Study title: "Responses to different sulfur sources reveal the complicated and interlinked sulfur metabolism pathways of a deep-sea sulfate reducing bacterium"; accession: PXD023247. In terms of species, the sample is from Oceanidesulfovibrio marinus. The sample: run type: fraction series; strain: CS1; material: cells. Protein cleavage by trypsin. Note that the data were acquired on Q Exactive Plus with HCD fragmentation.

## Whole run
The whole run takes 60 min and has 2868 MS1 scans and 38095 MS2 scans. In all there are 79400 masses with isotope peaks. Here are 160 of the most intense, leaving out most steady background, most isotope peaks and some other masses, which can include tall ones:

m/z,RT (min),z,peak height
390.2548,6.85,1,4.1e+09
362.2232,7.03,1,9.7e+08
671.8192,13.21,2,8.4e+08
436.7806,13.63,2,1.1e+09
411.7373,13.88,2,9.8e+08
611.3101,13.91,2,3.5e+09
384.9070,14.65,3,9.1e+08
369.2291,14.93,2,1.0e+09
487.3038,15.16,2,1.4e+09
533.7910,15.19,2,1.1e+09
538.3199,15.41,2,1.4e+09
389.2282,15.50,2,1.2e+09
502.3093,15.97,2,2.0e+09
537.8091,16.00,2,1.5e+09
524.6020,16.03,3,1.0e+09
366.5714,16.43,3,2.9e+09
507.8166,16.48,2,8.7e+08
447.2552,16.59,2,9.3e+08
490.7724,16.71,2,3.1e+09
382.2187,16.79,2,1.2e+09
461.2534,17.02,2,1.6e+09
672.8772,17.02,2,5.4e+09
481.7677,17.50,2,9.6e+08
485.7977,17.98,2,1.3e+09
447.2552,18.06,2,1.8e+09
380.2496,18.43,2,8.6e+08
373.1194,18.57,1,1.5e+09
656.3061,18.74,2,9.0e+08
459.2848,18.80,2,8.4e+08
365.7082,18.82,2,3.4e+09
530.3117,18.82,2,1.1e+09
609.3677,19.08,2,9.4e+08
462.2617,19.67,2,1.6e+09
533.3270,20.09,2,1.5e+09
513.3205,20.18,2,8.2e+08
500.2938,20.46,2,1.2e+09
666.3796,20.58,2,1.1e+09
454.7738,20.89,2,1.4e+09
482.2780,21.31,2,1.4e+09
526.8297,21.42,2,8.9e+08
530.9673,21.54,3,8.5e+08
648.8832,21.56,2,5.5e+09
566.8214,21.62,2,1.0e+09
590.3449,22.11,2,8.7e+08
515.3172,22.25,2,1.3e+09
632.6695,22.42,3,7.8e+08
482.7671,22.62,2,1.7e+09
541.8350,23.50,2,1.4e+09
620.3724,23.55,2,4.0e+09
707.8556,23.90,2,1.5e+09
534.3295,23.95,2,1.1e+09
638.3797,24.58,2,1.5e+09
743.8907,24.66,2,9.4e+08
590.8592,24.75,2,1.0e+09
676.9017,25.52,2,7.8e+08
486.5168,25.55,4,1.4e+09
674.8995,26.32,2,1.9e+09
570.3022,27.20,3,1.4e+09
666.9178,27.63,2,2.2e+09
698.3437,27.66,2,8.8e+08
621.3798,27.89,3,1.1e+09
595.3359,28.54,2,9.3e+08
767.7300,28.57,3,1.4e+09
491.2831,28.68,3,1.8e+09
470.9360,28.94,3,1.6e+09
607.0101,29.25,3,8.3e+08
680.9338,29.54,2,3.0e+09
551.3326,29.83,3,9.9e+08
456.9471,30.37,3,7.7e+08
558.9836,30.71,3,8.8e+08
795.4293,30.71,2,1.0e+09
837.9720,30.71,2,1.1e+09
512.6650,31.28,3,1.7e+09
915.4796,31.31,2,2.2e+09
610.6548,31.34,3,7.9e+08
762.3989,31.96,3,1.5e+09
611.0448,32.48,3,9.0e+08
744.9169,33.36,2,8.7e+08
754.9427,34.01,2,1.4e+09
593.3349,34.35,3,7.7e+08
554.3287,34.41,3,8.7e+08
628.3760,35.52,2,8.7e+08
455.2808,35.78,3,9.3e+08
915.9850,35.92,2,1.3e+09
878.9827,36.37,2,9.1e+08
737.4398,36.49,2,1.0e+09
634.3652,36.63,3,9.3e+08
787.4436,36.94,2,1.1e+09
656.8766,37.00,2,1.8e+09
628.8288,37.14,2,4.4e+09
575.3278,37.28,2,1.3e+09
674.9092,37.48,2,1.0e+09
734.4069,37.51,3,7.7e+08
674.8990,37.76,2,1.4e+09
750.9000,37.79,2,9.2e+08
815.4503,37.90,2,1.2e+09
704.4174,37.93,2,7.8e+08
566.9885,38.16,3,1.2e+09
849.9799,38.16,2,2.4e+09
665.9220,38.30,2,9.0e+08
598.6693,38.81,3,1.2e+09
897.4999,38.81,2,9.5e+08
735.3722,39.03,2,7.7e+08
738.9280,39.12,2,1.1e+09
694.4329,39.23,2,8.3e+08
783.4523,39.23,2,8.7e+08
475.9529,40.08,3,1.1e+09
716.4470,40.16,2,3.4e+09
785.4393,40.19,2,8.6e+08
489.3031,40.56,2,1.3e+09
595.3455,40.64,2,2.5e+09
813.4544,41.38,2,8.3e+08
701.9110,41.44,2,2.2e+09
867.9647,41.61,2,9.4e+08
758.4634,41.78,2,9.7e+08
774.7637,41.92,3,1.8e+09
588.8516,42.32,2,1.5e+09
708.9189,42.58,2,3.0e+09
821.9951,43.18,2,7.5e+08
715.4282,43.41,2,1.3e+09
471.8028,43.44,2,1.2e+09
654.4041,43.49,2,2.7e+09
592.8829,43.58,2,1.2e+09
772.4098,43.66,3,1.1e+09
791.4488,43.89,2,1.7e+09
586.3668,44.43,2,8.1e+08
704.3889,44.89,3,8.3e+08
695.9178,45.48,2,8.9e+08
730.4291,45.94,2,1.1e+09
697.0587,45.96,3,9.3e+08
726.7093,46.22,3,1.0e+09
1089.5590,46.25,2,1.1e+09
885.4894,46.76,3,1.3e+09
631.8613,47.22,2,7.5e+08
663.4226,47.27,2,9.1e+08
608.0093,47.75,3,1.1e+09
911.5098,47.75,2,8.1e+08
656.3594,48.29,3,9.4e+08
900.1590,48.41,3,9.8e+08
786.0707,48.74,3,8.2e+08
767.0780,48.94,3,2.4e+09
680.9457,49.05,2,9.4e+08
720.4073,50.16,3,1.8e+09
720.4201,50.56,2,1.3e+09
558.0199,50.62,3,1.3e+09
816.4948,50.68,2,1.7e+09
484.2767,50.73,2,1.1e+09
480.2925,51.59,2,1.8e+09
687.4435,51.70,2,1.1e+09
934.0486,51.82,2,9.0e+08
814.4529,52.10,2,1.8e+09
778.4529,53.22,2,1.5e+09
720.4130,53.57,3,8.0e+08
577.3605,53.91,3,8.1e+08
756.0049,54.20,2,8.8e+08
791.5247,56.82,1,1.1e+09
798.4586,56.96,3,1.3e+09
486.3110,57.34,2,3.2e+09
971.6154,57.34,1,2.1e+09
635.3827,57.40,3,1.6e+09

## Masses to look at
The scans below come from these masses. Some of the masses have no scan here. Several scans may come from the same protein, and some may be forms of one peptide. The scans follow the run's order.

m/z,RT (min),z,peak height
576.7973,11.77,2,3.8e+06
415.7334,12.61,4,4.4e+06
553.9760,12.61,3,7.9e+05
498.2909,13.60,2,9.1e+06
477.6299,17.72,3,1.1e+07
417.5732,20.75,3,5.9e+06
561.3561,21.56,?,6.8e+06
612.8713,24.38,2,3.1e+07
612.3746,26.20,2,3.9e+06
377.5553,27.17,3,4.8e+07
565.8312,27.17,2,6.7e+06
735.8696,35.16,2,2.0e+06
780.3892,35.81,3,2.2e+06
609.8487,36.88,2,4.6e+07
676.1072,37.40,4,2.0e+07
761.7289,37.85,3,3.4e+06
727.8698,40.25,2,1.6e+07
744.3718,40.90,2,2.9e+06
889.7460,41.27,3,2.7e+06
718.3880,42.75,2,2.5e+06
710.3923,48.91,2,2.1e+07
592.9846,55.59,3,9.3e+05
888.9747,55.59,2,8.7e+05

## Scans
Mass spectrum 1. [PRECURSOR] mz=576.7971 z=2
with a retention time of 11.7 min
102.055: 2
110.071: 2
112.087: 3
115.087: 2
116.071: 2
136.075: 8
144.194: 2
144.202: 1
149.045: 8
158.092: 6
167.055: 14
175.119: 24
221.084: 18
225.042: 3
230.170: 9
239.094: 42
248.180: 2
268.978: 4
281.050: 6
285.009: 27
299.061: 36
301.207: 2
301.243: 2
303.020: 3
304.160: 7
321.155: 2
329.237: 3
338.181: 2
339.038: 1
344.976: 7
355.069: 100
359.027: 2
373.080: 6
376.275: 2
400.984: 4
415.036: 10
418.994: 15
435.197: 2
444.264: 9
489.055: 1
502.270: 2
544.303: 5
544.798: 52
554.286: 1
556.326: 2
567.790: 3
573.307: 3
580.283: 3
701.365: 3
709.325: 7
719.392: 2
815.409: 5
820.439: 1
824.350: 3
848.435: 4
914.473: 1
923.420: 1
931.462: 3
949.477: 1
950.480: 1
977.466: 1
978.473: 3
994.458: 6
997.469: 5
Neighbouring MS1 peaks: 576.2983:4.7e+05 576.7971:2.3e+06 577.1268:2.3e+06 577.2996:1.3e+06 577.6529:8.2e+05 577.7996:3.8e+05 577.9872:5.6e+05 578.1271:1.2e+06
Likeliest peptide: (tmt)-VDEQNYR
ID confidence: 99%
Source protein: histidine kinase (DQK91_03960, A0A6P1ZL53)
Fragment ions:
imm E: 102.055
imm R-NH3: 112.087
imm Y: 136.075
y1-NH3: 158.092
y1: 175.119
intact tag: 230.170
a1: 301.243
y2-NH3: 321.155
b1: 329.237
y2: 338.181
y3-NH3: 435.197
b2: 444.264
precursor-H2O²⁺: 567.790
b3: 573.307
y4: 580.283
b4: 701.365
y5: 709.325
b5: 815.409
y6: 824.350
a6: 950.480
b6: 978.473

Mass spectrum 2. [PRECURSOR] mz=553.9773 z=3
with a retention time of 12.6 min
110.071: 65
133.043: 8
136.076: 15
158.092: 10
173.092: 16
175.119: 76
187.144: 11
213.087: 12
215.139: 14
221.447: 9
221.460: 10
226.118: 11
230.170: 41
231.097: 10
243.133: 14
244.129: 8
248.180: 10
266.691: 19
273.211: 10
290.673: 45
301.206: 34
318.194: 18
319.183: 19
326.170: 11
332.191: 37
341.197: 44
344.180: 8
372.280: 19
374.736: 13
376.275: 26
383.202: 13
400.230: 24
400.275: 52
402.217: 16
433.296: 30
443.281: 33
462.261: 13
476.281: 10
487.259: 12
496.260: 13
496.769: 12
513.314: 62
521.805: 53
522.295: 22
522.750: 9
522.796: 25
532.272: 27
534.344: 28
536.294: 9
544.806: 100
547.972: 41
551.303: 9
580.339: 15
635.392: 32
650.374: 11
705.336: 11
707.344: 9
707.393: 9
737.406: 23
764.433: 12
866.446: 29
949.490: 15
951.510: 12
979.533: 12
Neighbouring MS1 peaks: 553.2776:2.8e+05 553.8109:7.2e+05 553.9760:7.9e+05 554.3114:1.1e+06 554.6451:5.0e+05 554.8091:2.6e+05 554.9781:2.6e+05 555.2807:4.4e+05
Likeliest peptide: (tmt)-AAAHTLESHPQIR
ID confidence: 99%
Source protein: GTP cyclohydrolase FolE2 (folE2, A0A6P1ZII9)
Fragment ions:
imm H: 110.071
y1-NH3: 158.092
y1: 175.119
int. TL-CO: 187.144
int. TL: 215.139
int. PQ: 226.118
intact tag: 230.170
int. LE: 243.133
a1: 273.211
b4²⁺: 290.673
b1: 301.206
int. TLE-H2O: 326.170
b5-H2O²⁺: 332.191
b5²⁺: 341.197
int. TLE: 344.180
b3: 443.281
b7²⁺: 462.261
b8-H2O²⁺: 496.769
y4: 513.314
precursor-H2O³⁺: 547.972
b4: 580.339
y5: 650.374
y6: 737.406
y7: 866.446
y8: 979.533

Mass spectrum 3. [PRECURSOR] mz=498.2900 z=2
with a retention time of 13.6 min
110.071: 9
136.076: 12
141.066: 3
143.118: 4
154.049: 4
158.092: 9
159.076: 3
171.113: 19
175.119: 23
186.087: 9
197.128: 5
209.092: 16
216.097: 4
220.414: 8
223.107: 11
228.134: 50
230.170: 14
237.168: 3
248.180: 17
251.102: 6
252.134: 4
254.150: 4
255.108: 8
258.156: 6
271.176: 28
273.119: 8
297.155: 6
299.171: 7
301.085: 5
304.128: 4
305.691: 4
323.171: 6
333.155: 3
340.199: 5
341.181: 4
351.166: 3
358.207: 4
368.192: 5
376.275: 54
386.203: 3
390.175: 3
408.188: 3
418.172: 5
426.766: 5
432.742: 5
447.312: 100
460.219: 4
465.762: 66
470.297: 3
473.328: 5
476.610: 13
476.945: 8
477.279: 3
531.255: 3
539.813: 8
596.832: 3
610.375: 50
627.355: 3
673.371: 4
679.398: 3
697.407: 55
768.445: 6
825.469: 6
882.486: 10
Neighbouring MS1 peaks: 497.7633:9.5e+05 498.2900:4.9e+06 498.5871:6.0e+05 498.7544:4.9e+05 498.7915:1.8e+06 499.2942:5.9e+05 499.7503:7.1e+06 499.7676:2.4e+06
Likeliest peptide: LGGASYAK(tmt)
ID confidence: 99%
Source protein: Flavodoxin family protein (E8L03_11345, A0ABX6NFV2)
Fragment ions:
imm Y: 136.076
int. AS-H2O: 141.066
a2: 143.118
int. AS: 159.076
b2: 171.113
int. GGA: 186.087
int. GAS: 216.097
int. SY-CO: 223.107
b3: 228.134
intact tag: 230.170
int. SY: 251.102
a4: 271.176
int. GGAS: 273.119
b4: 299.171
y4-H2O²⁺: 340.199
a5: 358.207
b5-H2O: 368.192
y1: 376.275
b5: 386.203
y7-H2O²⁺: 432.742
y2: 447.312
b6-H2O: 531.255
y3: 610.375
y4-H2O: 679.398
y4: 697.407
y5: 768.445
y6: 825.469
y7: 882.486

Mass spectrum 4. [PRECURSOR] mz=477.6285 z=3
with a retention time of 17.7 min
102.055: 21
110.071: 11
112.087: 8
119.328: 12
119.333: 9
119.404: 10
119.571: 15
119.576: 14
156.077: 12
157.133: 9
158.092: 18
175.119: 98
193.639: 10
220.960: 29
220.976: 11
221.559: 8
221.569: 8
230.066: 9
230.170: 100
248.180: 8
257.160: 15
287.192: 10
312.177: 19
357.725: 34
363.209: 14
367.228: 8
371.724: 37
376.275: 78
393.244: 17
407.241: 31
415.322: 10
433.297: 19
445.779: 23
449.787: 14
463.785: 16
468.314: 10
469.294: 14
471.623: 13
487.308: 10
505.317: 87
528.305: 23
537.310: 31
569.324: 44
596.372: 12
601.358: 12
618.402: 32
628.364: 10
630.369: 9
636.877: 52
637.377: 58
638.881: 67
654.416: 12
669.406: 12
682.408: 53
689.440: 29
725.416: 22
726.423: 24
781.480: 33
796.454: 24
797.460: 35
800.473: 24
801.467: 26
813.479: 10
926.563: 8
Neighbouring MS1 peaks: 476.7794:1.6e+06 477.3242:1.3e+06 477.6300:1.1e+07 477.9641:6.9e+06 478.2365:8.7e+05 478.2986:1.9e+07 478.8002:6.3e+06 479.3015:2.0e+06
Likeliest peptide: (tmt)-RVQEAIEK(tmt)
ID confidence: 99%
Source protein: histidine kinase (DQK91_03960, A0A6P1ZL53)
Fragment ions:
imm E: 102.055
imm R-NH3: 112.087
b1²⁺: 193.639
intact tag: 230.170
b4-NH3²⁺: 363.209
b4²⁺: 371.724
y1: 376.275
b5²⁺: 407.241
b6²⁺: 463.785
b2-NH3: 468.314
precursor-H2O³⁺: 471.623
y2-H2O: 487.308
y2: 505.317
b7²⁺: 528.305
b3-NH3: 596.372
y3: 618.402
y4: 689.440
b4-NH3: 725.416
b5-NH3: 796.454
y5-H2O: 800.473
b5: 813.479
b6: 926.563

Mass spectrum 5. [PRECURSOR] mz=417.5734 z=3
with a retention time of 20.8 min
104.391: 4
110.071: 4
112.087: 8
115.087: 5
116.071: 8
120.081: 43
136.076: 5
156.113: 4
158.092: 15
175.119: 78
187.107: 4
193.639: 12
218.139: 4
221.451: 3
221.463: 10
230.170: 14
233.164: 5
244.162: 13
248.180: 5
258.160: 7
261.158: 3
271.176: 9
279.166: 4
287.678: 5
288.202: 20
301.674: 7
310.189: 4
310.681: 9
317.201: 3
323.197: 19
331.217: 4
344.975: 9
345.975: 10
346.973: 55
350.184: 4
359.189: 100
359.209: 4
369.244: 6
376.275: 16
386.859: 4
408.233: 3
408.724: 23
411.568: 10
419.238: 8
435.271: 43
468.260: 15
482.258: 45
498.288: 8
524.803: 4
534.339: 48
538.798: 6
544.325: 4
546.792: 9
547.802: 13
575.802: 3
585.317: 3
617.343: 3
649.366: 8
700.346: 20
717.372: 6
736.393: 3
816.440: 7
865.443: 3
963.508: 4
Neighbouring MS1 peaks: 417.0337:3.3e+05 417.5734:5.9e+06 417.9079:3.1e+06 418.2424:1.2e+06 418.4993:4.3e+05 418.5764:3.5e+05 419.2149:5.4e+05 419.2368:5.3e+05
Likeliest peptide: (tmt)-RESDVFLR
ID confidence: 99%
Source protein: histidine kinase (DQK91_03960, A0A6P1ZL53)
Fragment ions:
imm R-NH3: 112.087
imm F: 120.081
y1-NH3: 158.092
y1: 175.119
b1²⁺: 193.639
y3²⁺: 218.139
intact tag: 230.170
int. FL-CO: 233.164
b2²⁺: 258.160
int. FL: 261.158
y2-NH3: 271.176
y2: 288.202
b3²⁺: 301.674
b4-H2O²⁺: 350.184
b4²⁺: 359.189
b5²⁺: 408.724
precursor-H2O³⁺: 411.568
y3: 435.271
b6²⁺: 482.258
b2-NH3: 498.288
y4: 534.339
b7²⁺: 538.798
b3-NH3: 585.317
y5: 649.366
b4-NH3: 700.346
b4: 717.372
y6: 736.393
b5: 816.440
y7: 865.443
b6: 963.508

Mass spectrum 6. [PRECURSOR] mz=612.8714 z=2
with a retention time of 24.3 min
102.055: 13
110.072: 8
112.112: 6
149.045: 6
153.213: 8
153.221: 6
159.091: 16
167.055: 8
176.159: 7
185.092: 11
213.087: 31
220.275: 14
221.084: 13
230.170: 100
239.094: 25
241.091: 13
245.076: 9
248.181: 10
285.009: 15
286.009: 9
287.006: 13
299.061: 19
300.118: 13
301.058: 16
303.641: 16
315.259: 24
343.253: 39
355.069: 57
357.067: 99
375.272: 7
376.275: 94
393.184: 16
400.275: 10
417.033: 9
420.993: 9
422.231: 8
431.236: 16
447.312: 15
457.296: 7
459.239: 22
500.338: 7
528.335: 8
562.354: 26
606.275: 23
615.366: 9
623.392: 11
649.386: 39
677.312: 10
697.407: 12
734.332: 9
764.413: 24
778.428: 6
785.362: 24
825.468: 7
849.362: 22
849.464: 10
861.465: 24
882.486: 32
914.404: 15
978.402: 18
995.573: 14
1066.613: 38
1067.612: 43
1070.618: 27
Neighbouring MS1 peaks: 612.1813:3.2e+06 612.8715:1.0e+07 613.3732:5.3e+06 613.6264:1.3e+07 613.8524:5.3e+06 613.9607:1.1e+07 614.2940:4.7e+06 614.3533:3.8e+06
Compared with scan 3, the neutral mass is about 229.16 Da heavier. Recurring here: that scan's y1, y2, y4, y6 and y7. Shifted by that mass: that scan's b2 to 400.275, b3 to 457.296, b4 to 528.335, b5 to 615.366.
Likeliest peptide: (tmt)-LGGASYAK(tmt)
ID confidence: 99%
Source protein: Flavodoxin family protein (E8L03_11345, A0ABX6NFV2)
Fragment ions:
intact tag: 230.170
a1: 315.259
b1: 343.253
y1: 376.275
b2: 400.275
y2: 447.312
b3: 457.296
a4: 500.338
b4: 528.335
b5: 615.366
y4: 697.407
b6: 778.428
y6: 825.468
b7: 849.464
y7: 882.486
Probable co-eluting peptide: (tmt)-NDM(ox)AGDEPDSWK(tmt) (3+, m/z 613.63): b2 459.239, y2 562.354, b3 606.275, y3 649.386, b4 677.312, b5 734.332, y4 764.413, b6 849.362, y5 861.465, b7 978.402

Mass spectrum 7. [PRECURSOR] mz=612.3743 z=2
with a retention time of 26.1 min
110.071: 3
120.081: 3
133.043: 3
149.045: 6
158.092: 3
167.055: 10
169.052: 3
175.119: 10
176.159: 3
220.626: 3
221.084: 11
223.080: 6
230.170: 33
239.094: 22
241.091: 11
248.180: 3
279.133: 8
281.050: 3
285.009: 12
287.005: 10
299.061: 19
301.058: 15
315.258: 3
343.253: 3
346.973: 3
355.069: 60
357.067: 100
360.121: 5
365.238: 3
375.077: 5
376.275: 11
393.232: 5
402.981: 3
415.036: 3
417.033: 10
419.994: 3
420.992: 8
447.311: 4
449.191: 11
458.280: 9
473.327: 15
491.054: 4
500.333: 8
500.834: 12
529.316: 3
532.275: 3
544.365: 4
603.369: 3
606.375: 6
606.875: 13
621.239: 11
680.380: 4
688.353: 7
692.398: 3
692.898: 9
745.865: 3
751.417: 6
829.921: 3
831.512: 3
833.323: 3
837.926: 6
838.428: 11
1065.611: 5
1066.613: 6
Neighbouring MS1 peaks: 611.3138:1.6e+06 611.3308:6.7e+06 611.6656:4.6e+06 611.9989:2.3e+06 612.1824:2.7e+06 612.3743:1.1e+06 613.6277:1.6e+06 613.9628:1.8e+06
Likeliest peptide: unassigned

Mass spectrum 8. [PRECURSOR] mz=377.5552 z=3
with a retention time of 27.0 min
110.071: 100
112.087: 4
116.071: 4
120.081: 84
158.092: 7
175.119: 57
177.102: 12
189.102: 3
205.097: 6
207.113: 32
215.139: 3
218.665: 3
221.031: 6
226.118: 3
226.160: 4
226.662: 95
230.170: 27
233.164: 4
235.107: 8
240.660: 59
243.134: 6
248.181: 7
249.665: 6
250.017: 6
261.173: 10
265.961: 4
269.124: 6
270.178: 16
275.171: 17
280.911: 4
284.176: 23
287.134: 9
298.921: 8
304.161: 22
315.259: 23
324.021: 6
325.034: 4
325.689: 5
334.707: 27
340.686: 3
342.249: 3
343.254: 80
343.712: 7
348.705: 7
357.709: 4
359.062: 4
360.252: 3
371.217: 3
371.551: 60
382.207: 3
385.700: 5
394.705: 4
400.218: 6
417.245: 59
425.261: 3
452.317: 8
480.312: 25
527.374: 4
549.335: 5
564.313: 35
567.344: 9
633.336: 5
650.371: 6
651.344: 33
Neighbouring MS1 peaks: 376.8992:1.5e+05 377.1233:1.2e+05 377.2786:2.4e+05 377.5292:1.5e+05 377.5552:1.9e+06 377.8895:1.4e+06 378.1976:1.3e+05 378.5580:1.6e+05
Likeliest peptide: (tmt)-LHSFLER
ID confidence: 99%
Source protein: Flavodoxin family protein (E8L03_11345, A0ABX6NFV2)
Fragment ions:
imm H: 110.071
imm R-NH3: 112.087
imm F: 120.081
y1-NH3: 158.092
y1: 175.119
int. SF-CO: 207.113
int. LE-CO: 215.139
intact tag: 230.170
int. SF: 235.107
b2²⁺: 240.660
int. LE: 243.134
b3-H2O²⁺: 275.171
b3²⁺: 284.176
y2-NH3: 287.134
y2: 304.161
a1: 315.259
b1: 343.254
b4-H2O²⁺: 348.705
b4²⁺: 357.709
precursor-H2O³⁺: 371.551
y6-H2O²⁺: 385.700
y6²⁺: 394.705
y3-NH3: 400.218
y3: 417.245
a2: 452.317
b2: 480.312
b3-H2O: 549.335
y4: 564.313
b3: 567.344
y5-H2O: 633.336
y5: 651.344

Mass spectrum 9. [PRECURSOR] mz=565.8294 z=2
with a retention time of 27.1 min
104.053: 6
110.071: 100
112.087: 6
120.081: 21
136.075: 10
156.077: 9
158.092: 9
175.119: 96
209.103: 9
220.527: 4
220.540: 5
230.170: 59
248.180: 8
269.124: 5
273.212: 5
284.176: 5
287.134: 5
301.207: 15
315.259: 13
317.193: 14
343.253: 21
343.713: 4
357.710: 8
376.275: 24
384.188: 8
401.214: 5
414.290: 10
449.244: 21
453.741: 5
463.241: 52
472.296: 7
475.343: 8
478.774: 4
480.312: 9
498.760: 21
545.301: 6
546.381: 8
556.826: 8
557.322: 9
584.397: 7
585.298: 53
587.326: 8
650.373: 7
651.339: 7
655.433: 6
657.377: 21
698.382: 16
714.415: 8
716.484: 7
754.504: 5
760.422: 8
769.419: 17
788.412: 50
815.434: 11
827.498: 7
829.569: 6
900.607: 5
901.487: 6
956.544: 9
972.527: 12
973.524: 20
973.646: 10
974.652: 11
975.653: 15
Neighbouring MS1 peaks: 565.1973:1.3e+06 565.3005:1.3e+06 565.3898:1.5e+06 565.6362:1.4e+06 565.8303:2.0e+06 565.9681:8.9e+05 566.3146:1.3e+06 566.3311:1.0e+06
Same neutral mass as scan 8, at another charge and at about the same time. The peaks in common include scan 8's b1, b2, b4²⁺, y1 and y5.
Likeliest peptide: (tmt)-LHSFLER
ID confidence: 90%
Source protein: Flavodoxin family protein (E8L03_11345, A0ABX6NFV2)
Fragment ions:
imm H: 110.071
imm R-NH3: 112.087
imm F: 120.081
y1-NH3: 158.092
y1: 175.119
intact tag: 230.170
y2-NH3: 287.134
a1: 315.259
b1: 343.253
b4²⁺: 357.710
b6²⁺: 478.774
b2: 480.312
precursor-H2O²⁺: 556.826
precursor-NH3²⁺: 557.322
y5: 651.339
b4: 714.415
y6: 788.412
b5: 827.498
b6: 956.544
Probable co-eluting peptide: (tmt)-LEQGMHALPSPER (3+, m/z 565.30): y3 401.214, b2 472.296, y5 585.298, b4 657.377, y6 698.382, y7 769.419

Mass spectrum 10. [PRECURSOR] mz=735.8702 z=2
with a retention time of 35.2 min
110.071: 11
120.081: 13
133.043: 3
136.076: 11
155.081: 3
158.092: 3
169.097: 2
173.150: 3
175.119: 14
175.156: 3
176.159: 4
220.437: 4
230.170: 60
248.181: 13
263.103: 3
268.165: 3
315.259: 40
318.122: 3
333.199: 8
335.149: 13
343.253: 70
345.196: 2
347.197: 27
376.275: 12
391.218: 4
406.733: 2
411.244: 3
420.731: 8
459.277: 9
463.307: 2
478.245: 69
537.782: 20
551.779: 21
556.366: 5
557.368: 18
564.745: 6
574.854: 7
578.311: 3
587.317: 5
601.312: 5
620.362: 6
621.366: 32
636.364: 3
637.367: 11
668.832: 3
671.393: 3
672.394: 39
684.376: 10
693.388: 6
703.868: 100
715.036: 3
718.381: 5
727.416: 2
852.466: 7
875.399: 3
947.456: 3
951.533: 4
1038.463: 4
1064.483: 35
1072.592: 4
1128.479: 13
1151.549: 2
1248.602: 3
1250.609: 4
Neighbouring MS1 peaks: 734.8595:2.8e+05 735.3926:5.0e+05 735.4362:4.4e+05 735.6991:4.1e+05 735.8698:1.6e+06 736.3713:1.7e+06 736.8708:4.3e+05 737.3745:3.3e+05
Likeliest peptide: (tmt)-IPGLM(ox)SYEC(cam)R
ID confidence: 90%
Source protein: GTP cyclohydrolase FolE2 (folE2, A0A6P1ZII9)
Fragment ions:
imm C(cam): 133.043
imm Y: 136.076
y1-NH3: 158.092
y1: 175.119
intact tag: 230.170
int. PGL: 268.165
a1: 315.259
y2-NH3: 318.122
y2: 335.149
b1: 343.253
y9²⁺: 564.745
precursor-CH4SO²⁺: 703.868
y9-CH4SO: 1064.483
b8-CH4SO: 1072.592
y9: 1128.479

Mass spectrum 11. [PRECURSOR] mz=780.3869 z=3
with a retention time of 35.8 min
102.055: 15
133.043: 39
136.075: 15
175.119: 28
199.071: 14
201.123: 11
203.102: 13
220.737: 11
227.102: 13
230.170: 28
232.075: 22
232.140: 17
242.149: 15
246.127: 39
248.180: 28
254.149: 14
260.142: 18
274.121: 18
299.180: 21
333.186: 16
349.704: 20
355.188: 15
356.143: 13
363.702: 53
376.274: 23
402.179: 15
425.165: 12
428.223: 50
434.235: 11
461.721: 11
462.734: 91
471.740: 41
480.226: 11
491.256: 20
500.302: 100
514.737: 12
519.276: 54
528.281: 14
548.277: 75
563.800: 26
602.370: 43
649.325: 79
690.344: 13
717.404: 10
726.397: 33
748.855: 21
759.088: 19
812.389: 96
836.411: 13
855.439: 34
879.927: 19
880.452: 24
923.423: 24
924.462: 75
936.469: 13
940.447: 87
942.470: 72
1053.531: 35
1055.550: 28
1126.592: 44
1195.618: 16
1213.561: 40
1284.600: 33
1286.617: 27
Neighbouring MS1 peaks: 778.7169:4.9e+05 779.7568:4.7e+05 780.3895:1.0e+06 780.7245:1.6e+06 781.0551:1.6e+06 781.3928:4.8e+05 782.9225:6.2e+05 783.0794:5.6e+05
Likeliest peptide: (tmt)-VGNPEESLAC(cam)IQYTGGTTGR
ID confidence: 99%
Source protein: Long-chain fatty acid--CoA ligase (E8L03_02525, A0ABX6NCS5)
Fragment ions:
imm E: 102.055
imm C(cam): 133.043
imm Y: 136.075
y1: 175.119
int. SL: 201.123
int. TT: 203.102
int. PE: 227.102
intact tag: 230.170
int. AC(cam): 232.075
y2: 232.140
int. IQ: 242.149
int. C(cam)I-CO: 246.127
int. C(cam)I: 274.121
y3: 333.186
int. PEE: 356.143
int. C(cam)IQ: 402.179
y4: 434.235
y9-H2O²⁺: 461.721
y5: 491.256
b3: 500.302
y6: 548.277
y7: 649.325
y13-H2O²⁺: 690.344
b5: 726.397
y8: 812.389
b6: 855.439
y9-NH3: 923.423
b7-H2O: 924.462
y9: 940.447
b7: 942.470
y10: 1053.531
b8: 1055.550
b9: 1126.592
y11: 1213.561
y12: 1284.600
b10: 1286.617

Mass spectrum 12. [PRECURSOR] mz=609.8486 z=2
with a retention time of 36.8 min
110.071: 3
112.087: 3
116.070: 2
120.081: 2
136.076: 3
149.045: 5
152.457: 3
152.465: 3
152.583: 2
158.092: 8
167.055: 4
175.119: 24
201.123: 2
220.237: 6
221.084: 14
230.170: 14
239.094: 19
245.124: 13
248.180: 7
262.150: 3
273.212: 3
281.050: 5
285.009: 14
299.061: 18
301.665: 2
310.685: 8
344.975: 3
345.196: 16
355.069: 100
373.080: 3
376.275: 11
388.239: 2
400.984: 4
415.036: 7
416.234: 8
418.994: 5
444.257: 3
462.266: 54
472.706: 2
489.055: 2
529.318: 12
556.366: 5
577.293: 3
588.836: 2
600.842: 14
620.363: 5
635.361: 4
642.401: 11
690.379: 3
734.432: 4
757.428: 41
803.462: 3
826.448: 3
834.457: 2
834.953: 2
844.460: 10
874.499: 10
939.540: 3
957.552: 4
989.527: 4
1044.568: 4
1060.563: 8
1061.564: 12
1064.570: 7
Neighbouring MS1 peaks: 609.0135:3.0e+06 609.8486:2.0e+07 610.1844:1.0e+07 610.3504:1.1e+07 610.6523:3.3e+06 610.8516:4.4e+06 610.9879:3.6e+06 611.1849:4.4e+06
Likeliest peptide: (tmt)-DALLDSLSR
ID confidence: 99%
Source protein: Uncharacterized protein (E8L03_18035, A0ABX6NJF0)
Fragment ions:
imm R-NH3: 112.087
y1-NH3: 158.092
y1: 175.119
int. SL: 201.123
intact tag: 230.170
y2-NH3: 245.124
y2: 262.150
b1: 345.196
a2: 388.239
b2: 416.234
y4-H2O: 444.257
y4: 462.266
b3: 529.318
y5: 577.293
precursor-H2O²⁺: 600.842
b4: 642.401
y6: 690.379
b5: 757.428
y7: 803.462
b6-H2O: 826.448
b6: 844.460
y8: 874.499
b7-H2O: 939.540
b7: 957.552
b8: 1044.568

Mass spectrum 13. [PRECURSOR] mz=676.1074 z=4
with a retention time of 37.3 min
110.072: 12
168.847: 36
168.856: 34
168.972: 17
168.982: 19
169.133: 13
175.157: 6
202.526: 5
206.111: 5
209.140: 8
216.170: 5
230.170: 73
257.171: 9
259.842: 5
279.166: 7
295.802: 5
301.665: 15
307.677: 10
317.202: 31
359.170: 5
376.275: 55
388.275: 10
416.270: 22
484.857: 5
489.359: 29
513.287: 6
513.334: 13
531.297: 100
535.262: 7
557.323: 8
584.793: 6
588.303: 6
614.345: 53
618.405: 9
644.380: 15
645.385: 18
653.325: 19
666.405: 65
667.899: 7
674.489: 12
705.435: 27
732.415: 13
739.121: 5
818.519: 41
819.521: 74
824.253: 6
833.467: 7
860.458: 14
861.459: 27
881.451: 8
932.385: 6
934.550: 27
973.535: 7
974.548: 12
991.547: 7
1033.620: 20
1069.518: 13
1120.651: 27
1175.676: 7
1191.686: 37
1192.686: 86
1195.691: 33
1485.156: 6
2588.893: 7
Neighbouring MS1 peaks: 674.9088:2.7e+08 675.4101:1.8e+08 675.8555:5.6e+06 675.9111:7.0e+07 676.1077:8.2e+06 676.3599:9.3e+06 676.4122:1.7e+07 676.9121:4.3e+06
Likeliest peptide: (tmt)-AAGQGPVETEIIHVYDYDHK(tmt) selected as M+1
ID confidence: 90%
Source protein: Flavodoxin family protein (E8L03_11345, A0ABX6NFV2)
Fragment ions:
imm H: 110.072
intact tag: 230.170
y2²⁺: 257.171
y1: 376.275
y2: 513.334
y6²⁺: 535.262
b4: 557.323
y7²⁺: 584.793
b5: 614.345
y8²⁺: 653.325
y12²⁺: 881.451
y6: 1069.518

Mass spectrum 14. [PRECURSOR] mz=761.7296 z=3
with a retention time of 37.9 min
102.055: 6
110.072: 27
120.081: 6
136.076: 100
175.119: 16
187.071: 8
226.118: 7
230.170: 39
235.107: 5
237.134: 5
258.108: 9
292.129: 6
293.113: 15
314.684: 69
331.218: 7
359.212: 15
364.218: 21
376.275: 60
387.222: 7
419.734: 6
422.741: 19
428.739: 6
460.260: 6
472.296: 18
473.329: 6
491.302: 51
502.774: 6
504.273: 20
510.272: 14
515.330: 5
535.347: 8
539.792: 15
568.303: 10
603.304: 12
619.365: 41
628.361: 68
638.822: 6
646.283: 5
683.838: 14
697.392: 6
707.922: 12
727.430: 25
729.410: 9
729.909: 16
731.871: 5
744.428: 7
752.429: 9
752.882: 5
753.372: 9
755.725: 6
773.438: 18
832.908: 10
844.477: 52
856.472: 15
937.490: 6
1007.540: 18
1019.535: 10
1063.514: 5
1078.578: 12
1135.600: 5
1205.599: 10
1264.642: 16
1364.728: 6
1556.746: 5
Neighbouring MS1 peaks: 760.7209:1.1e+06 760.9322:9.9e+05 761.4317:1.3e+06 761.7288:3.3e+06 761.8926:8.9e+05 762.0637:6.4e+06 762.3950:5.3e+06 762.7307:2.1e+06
Likeliest peptide: (tmt)-EIFPGAYAGEYEVHDK(tmt)
ID confidence: 99%
Source protein: histidine kinase (DQK91_03960, A0A6P1ZL53)
Fragment ions:
imm E: 102.055
imm H: 110.072
imm F: 120.081
imm Y: 136.076
int. GE: 187.071
int. PGA: 226.118
intact tag: 230.170
int. AY: 235.107
int. VH: 237.134
int. AGE: 258.108
int. GAY: 292.129
int. EY: 293.113
y3²⁺: 314.684
a1: 331.218
b1: 359.212
y4²⁺: 364.218
y1: 376.275
y5-H2O²⁺: 419.734
y5²⁺: 428.739
b2: 472.296
y2: 491.302
y6²⁺: 510.272
y8²⁺: 603.304
b3: 619.365
y3: 628.361
y9²⁺: 638.822
y4: 727.430
precursor-H2O³⁺: 755.725
b5: 773.438
y13²⁺: 832.908
b6: 844.477
y5: 856.472
b7: 1007.540
y6: 1019.535
b8: 1078.578
b9: 1135.600
y8: 1205.599
b10: 1264.642
b12: 1556.746

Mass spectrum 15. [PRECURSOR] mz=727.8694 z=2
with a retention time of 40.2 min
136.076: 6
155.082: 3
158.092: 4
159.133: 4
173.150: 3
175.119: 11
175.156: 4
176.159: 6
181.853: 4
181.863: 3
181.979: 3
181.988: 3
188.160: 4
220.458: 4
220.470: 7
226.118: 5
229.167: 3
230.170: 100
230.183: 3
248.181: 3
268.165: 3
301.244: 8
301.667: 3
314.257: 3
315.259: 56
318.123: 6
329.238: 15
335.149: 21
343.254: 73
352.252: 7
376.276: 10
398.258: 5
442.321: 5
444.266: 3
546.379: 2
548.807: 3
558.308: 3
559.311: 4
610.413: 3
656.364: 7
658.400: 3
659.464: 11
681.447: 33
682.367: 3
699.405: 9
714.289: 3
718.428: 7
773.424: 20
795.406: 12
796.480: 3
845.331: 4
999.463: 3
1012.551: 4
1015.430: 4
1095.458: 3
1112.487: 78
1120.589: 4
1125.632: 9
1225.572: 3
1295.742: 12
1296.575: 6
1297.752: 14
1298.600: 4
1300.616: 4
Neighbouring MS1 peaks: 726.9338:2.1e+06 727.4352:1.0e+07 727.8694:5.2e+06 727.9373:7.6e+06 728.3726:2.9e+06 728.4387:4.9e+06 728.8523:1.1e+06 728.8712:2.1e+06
Compared with scan 10, this peptide measures about 16.00 Da lighter. The peaks in common include scan 10's b1, y1 and y2. Moved by the same mass: that scan's y9 to 1112.487.
Likeliest peptide: (tmt)-IPGLMSYEC(cam)R
ID confidence: 99%
Source protein: GTP cyclohydrolase FolE2 (folE2, A0A6P1ZII9)
Fragment ions:
imm Y: 136.076
int. PG: 155.082
y1-NH3: 158.092
y1: 175.119
intact tag: 230.170
int. PGL: 268.165
a1: 315.259
y2-NH3: 318.123
y2: 335.149
b1: 343.254
b4: 610.413
y5: 714.289
y6: 845.331
y8: 1015.430
y9-NH3: 1095.458
y9: 1112.487
b8: 1120.589

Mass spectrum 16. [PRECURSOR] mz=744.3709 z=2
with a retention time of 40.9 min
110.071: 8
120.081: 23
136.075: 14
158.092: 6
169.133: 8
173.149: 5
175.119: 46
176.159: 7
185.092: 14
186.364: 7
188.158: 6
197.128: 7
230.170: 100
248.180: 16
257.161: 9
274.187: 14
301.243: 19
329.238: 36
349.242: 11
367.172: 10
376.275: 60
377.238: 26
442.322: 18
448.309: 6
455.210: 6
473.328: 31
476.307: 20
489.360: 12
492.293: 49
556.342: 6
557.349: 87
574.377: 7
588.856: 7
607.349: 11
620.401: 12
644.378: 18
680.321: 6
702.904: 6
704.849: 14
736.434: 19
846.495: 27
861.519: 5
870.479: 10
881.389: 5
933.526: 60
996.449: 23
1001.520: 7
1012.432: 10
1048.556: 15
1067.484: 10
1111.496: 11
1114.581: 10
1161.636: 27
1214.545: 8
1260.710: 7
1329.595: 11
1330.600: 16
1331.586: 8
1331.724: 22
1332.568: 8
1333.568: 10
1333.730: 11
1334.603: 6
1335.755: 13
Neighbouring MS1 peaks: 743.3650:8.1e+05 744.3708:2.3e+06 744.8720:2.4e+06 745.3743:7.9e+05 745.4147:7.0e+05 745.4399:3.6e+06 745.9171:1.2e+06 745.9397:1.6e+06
Likeliest peptide: (tmt)-FVMC(cam)NDAFVR
ID confidence: 99%
Source protein: histidine kinase (DQK91_03960, A0A6P1ZL53)
Fragment ions:
imm F: 120.081
y1-NH3: 158.092
y1: 175.119
intact tag: 230.170
y2-NH3: 257.161
y2: 274.187
a1: 349.242
b1: 377.238
a2: 448.309
b2: 476.307
y4: 492.293
b3: 607.349
y7: 881.389
b6: 996.449
y8: 1012.432
b7: 1067.484
y9: 1111.496
b8: 1214.545

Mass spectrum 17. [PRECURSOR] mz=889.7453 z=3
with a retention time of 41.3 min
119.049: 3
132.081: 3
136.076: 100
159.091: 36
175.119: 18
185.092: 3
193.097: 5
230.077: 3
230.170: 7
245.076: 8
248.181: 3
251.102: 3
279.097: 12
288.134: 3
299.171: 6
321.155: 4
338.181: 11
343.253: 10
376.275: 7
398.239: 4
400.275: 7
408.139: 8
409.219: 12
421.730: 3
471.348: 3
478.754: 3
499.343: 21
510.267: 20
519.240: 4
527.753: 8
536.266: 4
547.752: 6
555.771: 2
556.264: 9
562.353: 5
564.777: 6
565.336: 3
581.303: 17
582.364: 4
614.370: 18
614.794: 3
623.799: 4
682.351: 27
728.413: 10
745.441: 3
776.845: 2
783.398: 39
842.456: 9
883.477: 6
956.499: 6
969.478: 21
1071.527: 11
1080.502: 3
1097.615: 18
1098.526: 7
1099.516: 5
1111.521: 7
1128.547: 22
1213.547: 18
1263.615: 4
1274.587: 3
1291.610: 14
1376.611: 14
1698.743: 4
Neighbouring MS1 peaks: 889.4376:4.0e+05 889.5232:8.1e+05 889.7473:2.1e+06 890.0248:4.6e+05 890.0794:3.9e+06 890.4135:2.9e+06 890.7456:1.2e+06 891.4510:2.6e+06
Likeliest peptide: (tmt)-IGVDNNNDGYYDEWTTATAYR
ID confidence: 99%
Source protein: Glycine zipper domain-containing protein (DQK91_13660, A0A6P1ZDX4)
Fragment ions:
imm Y: 136.076
imm W: 159.091
y1: 175.119
int. DN: 230.077
intact tag: 230.170
int. DE: 245.076
int. YD-CO: 251.102
int. YD: 279.097
int. WT: 288.134
y2-NH3: 321.155
y2: 338.181
b1: 343.253
b2: 400.275
int. YDE: 408.139
y3: 409.219
a3: 471.348
b3: 499.343
y4: 510.267
y5: 581.303
b4: 614.370
y6: 682.351
b5: 728.413
y7: 783.398
b6: 842.456
b7: 956.499
y8: 969.478
b8: 1071.527
y9-H2O: 1080.502
y9: 1098.526
b9-NH3: 1111.521
b9: 1128.547
y10: 1213.547
a10: 1263.615
b10-NH3: 1274.587
b10: 1291.610
y11: 1376.611
b13: 1698.743

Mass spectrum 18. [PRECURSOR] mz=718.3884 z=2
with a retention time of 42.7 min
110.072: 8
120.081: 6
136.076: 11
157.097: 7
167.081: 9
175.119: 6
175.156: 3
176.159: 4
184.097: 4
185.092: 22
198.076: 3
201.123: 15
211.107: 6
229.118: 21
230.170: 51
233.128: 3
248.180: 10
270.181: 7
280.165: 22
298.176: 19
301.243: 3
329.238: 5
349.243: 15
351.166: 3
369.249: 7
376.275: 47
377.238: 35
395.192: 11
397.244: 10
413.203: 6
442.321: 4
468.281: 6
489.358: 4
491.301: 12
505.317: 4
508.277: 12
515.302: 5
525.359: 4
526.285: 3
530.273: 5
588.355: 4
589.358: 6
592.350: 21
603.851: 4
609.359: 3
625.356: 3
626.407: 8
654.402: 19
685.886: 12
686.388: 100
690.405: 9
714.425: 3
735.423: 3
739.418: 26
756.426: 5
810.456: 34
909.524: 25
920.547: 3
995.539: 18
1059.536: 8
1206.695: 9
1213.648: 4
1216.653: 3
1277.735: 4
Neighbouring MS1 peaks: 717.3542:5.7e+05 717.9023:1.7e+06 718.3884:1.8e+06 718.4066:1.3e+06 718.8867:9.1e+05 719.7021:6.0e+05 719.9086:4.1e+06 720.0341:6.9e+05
Likeliest peptide: (tmt)-FPYFM(ox)EK(tmt)
ID confidence: 95%
Source protein: GTP cyclohydrolase FolE2 (folE2, A0A6P1ZII9)
Fragment ions:
imm F: 120.081
imm Y: 136.076
intact tag: 230.170
a1: 349.243
y1: 376.275
b1: 377.238
y2: 505.317
y6²⁺: 530.273
y3-CH4SO: 588.355
a3: 609.359
precursor-CH4SO²⁺: 686.388
y4-CH4SO: 735.423
y6-CH4SO: 995.539
y6: 1059.536

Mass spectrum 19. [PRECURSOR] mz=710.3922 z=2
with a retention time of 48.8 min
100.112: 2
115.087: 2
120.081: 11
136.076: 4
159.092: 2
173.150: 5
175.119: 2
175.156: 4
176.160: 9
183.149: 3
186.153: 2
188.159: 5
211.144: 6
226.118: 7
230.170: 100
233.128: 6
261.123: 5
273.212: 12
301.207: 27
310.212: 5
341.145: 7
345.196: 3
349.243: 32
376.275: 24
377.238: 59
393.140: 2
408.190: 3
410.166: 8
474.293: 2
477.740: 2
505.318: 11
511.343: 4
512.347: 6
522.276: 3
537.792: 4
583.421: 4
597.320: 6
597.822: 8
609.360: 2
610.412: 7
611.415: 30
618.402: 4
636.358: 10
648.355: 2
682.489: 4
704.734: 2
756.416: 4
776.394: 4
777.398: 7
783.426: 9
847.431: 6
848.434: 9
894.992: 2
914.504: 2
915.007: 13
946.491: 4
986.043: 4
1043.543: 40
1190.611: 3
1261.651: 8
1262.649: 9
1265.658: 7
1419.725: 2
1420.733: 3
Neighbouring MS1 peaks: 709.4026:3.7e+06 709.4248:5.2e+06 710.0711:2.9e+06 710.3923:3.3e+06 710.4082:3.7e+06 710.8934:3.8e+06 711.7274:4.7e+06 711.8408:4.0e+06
Against scan 18, the neutral mass is about 15.99 Da lighter. Recurring here: scan 18's b1, y1 and y2. Shifted by that mass, divided by the ion's charge: scan 18's y6 to 1043.543, y6²⁺ to 522.276.
Likeliest peptide: (tmt)-FPYFMEK(tmt)
ID confidence: 99%
Source protein: GTP cyclohydrolase FolE2 (folE2, A0A6P1ZII9)
Fragment ions:
imm F: 120.081
imm Y: 136.076
intact tag: 230.170
a1: 349.243
y1: 376.275
b1: 377.238
int. PYF: 408.190
b2: 474.293
y2: 505.318
y6²⁺: 522.276
a3: 609.360
y3: 636.358
y4: 783.426
y5: 946.491
y6: 1043.543

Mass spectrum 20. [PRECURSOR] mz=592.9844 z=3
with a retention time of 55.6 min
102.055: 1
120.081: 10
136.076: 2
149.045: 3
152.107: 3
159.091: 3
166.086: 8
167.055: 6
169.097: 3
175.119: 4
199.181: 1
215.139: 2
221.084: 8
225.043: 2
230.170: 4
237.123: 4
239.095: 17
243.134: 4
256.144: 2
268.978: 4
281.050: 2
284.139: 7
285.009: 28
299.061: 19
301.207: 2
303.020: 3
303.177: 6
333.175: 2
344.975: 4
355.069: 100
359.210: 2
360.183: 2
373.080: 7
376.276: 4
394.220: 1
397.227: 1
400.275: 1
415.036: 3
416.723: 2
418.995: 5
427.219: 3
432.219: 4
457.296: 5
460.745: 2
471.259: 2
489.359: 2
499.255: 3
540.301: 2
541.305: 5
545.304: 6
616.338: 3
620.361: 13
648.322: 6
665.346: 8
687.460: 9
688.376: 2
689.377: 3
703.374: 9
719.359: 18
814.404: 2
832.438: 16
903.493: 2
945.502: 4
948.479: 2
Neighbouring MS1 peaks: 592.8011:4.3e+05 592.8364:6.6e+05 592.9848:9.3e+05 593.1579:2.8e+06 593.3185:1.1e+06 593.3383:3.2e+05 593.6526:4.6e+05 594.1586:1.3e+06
Likeliest peptide: (tmt)-MN(deam)TAALLESALEGAR
ID confidence: 90%
Source protein: Flavodoxin family protein (E8L03_11345, A0ABX6NFV2)
Fragment ions:
imm E: 102.055
y1: 175.119
intact tag: 230.170
y3: 303.177
y4: 432.219
y5: 545.304
y6: 616.338
b4: 648.322
y7: 703.374
b5: 719.359
y8-H2O: 814.404
b6: 832.438
y9: 945.502

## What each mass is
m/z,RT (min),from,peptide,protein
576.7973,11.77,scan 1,(tmt)-VDEQNYR,histidine kinase (A0A6P1ZL53)
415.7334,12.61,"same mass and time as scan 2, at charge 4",(tmt)-AAAHTLESHPQIR,folE2
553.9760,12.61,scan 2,(tmt)-AAAHTLESHPQIR,folE2
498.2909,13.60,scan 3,LGGASYAK(tmt),Flavodoxin family protein (A0ABX6NFV2)
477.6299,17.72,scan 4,(tmt)-RVQEAIEK(tmt),histidine kinase (A0A6P1ZL53)
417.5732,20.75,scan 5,(tmt)-RESDVFLR,histidine kinase (A0A6P1ZL53)
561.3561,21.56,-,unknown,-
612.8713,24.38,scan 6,(tmt)-LGGASYAK(tmt),Flavodoxin family protein (A0ABX6NFV2)
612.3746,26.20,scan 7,unknown,-
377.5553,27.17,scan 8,(tmt)-LHSFLER,Flavodoxin family protein (A0ABX6NFV2)
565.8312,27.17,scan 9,(tmt)-LHSFLER,Flavodoxin family protein (A0ABX6NFV2)
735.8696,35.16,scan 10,(tmt)-IPGLM(ox)SYEC(cam)R,folE2
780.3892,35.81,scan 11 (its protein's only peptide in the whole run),(tmt)-VGNPEESLAC(cam)IQYTGGTTGR,Long-chain fatty acid--CoA ligase (A0ABX6NCS5) (rests on one peptide)
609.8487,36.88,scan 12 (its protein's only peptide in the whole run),(tmt)-DALLDSLSR,Uncharacterized protein (A0ABX6NJF0) (rests on one peptide)
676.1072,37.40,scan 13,(tmt)-AAGQGPVETEIIHVYDYDHK(tmt) selected as M+1,Flavodoxin family protein (A0ABX6NFV2)
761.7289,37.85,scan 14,(tmt)-EIFPGAYAGEYEVHDK(tmt),histidine kinase (A0A6P1ZL53)
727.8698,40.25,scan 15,(tmt)-IPGLMSYEC(cam)R,folE2
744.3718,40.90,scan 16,(tmt)-FVMC(cam)NDAFVR,histidine kinase (A0A6P1ZL53)
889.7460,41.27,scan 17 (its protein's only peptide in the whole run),(tmt)-IGVDNNNDGYYDEWTTATAYR,Glycine zipper domain-containing protein (A0A6P1ZDX4) (rests on one peptide)
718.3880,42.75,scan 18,(tmt)-FPYFM(ox)EK(tmt),folE2
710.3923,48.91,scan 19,(tmt)-FPYFMEK(tmt),folE2
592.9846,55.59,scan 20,(tmt)-MN(deam)TAALLESALEGAR,Flavodoxin family protein (A0ABX6NFV2)
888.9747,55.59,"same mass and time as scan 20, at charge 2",(tmt)-MN(deam)TAALLESALEGAR,Flavodoxin family protein (A0ABX6NFV2)

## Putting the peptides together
- Scans 1, 4, 5, 14 and 16: 5 peptides of histidine kinase (DQK91_03960, A0A6P1ZL53). These scans cover residues 133-140, 148-155, 174-183, 199-214 and 469-475 of its 665 residues.
- Scans 2, 10, 15, 18 and 19: 3 peptides of GTP cyclohydrolase FolE2 (folE2, A0A6P1ZII9). These scans cover residues 99-105, 112-121 and 222-234 of its 261 residues.
- Scans 3, 6, 8, 9, 13 and 20: 4 peptides of Flavodoxin family protein (E8L03_11345, A0ABX6NFV2). These scans cover residues 14-48, 59-66 and 101-107 of its 216 residues.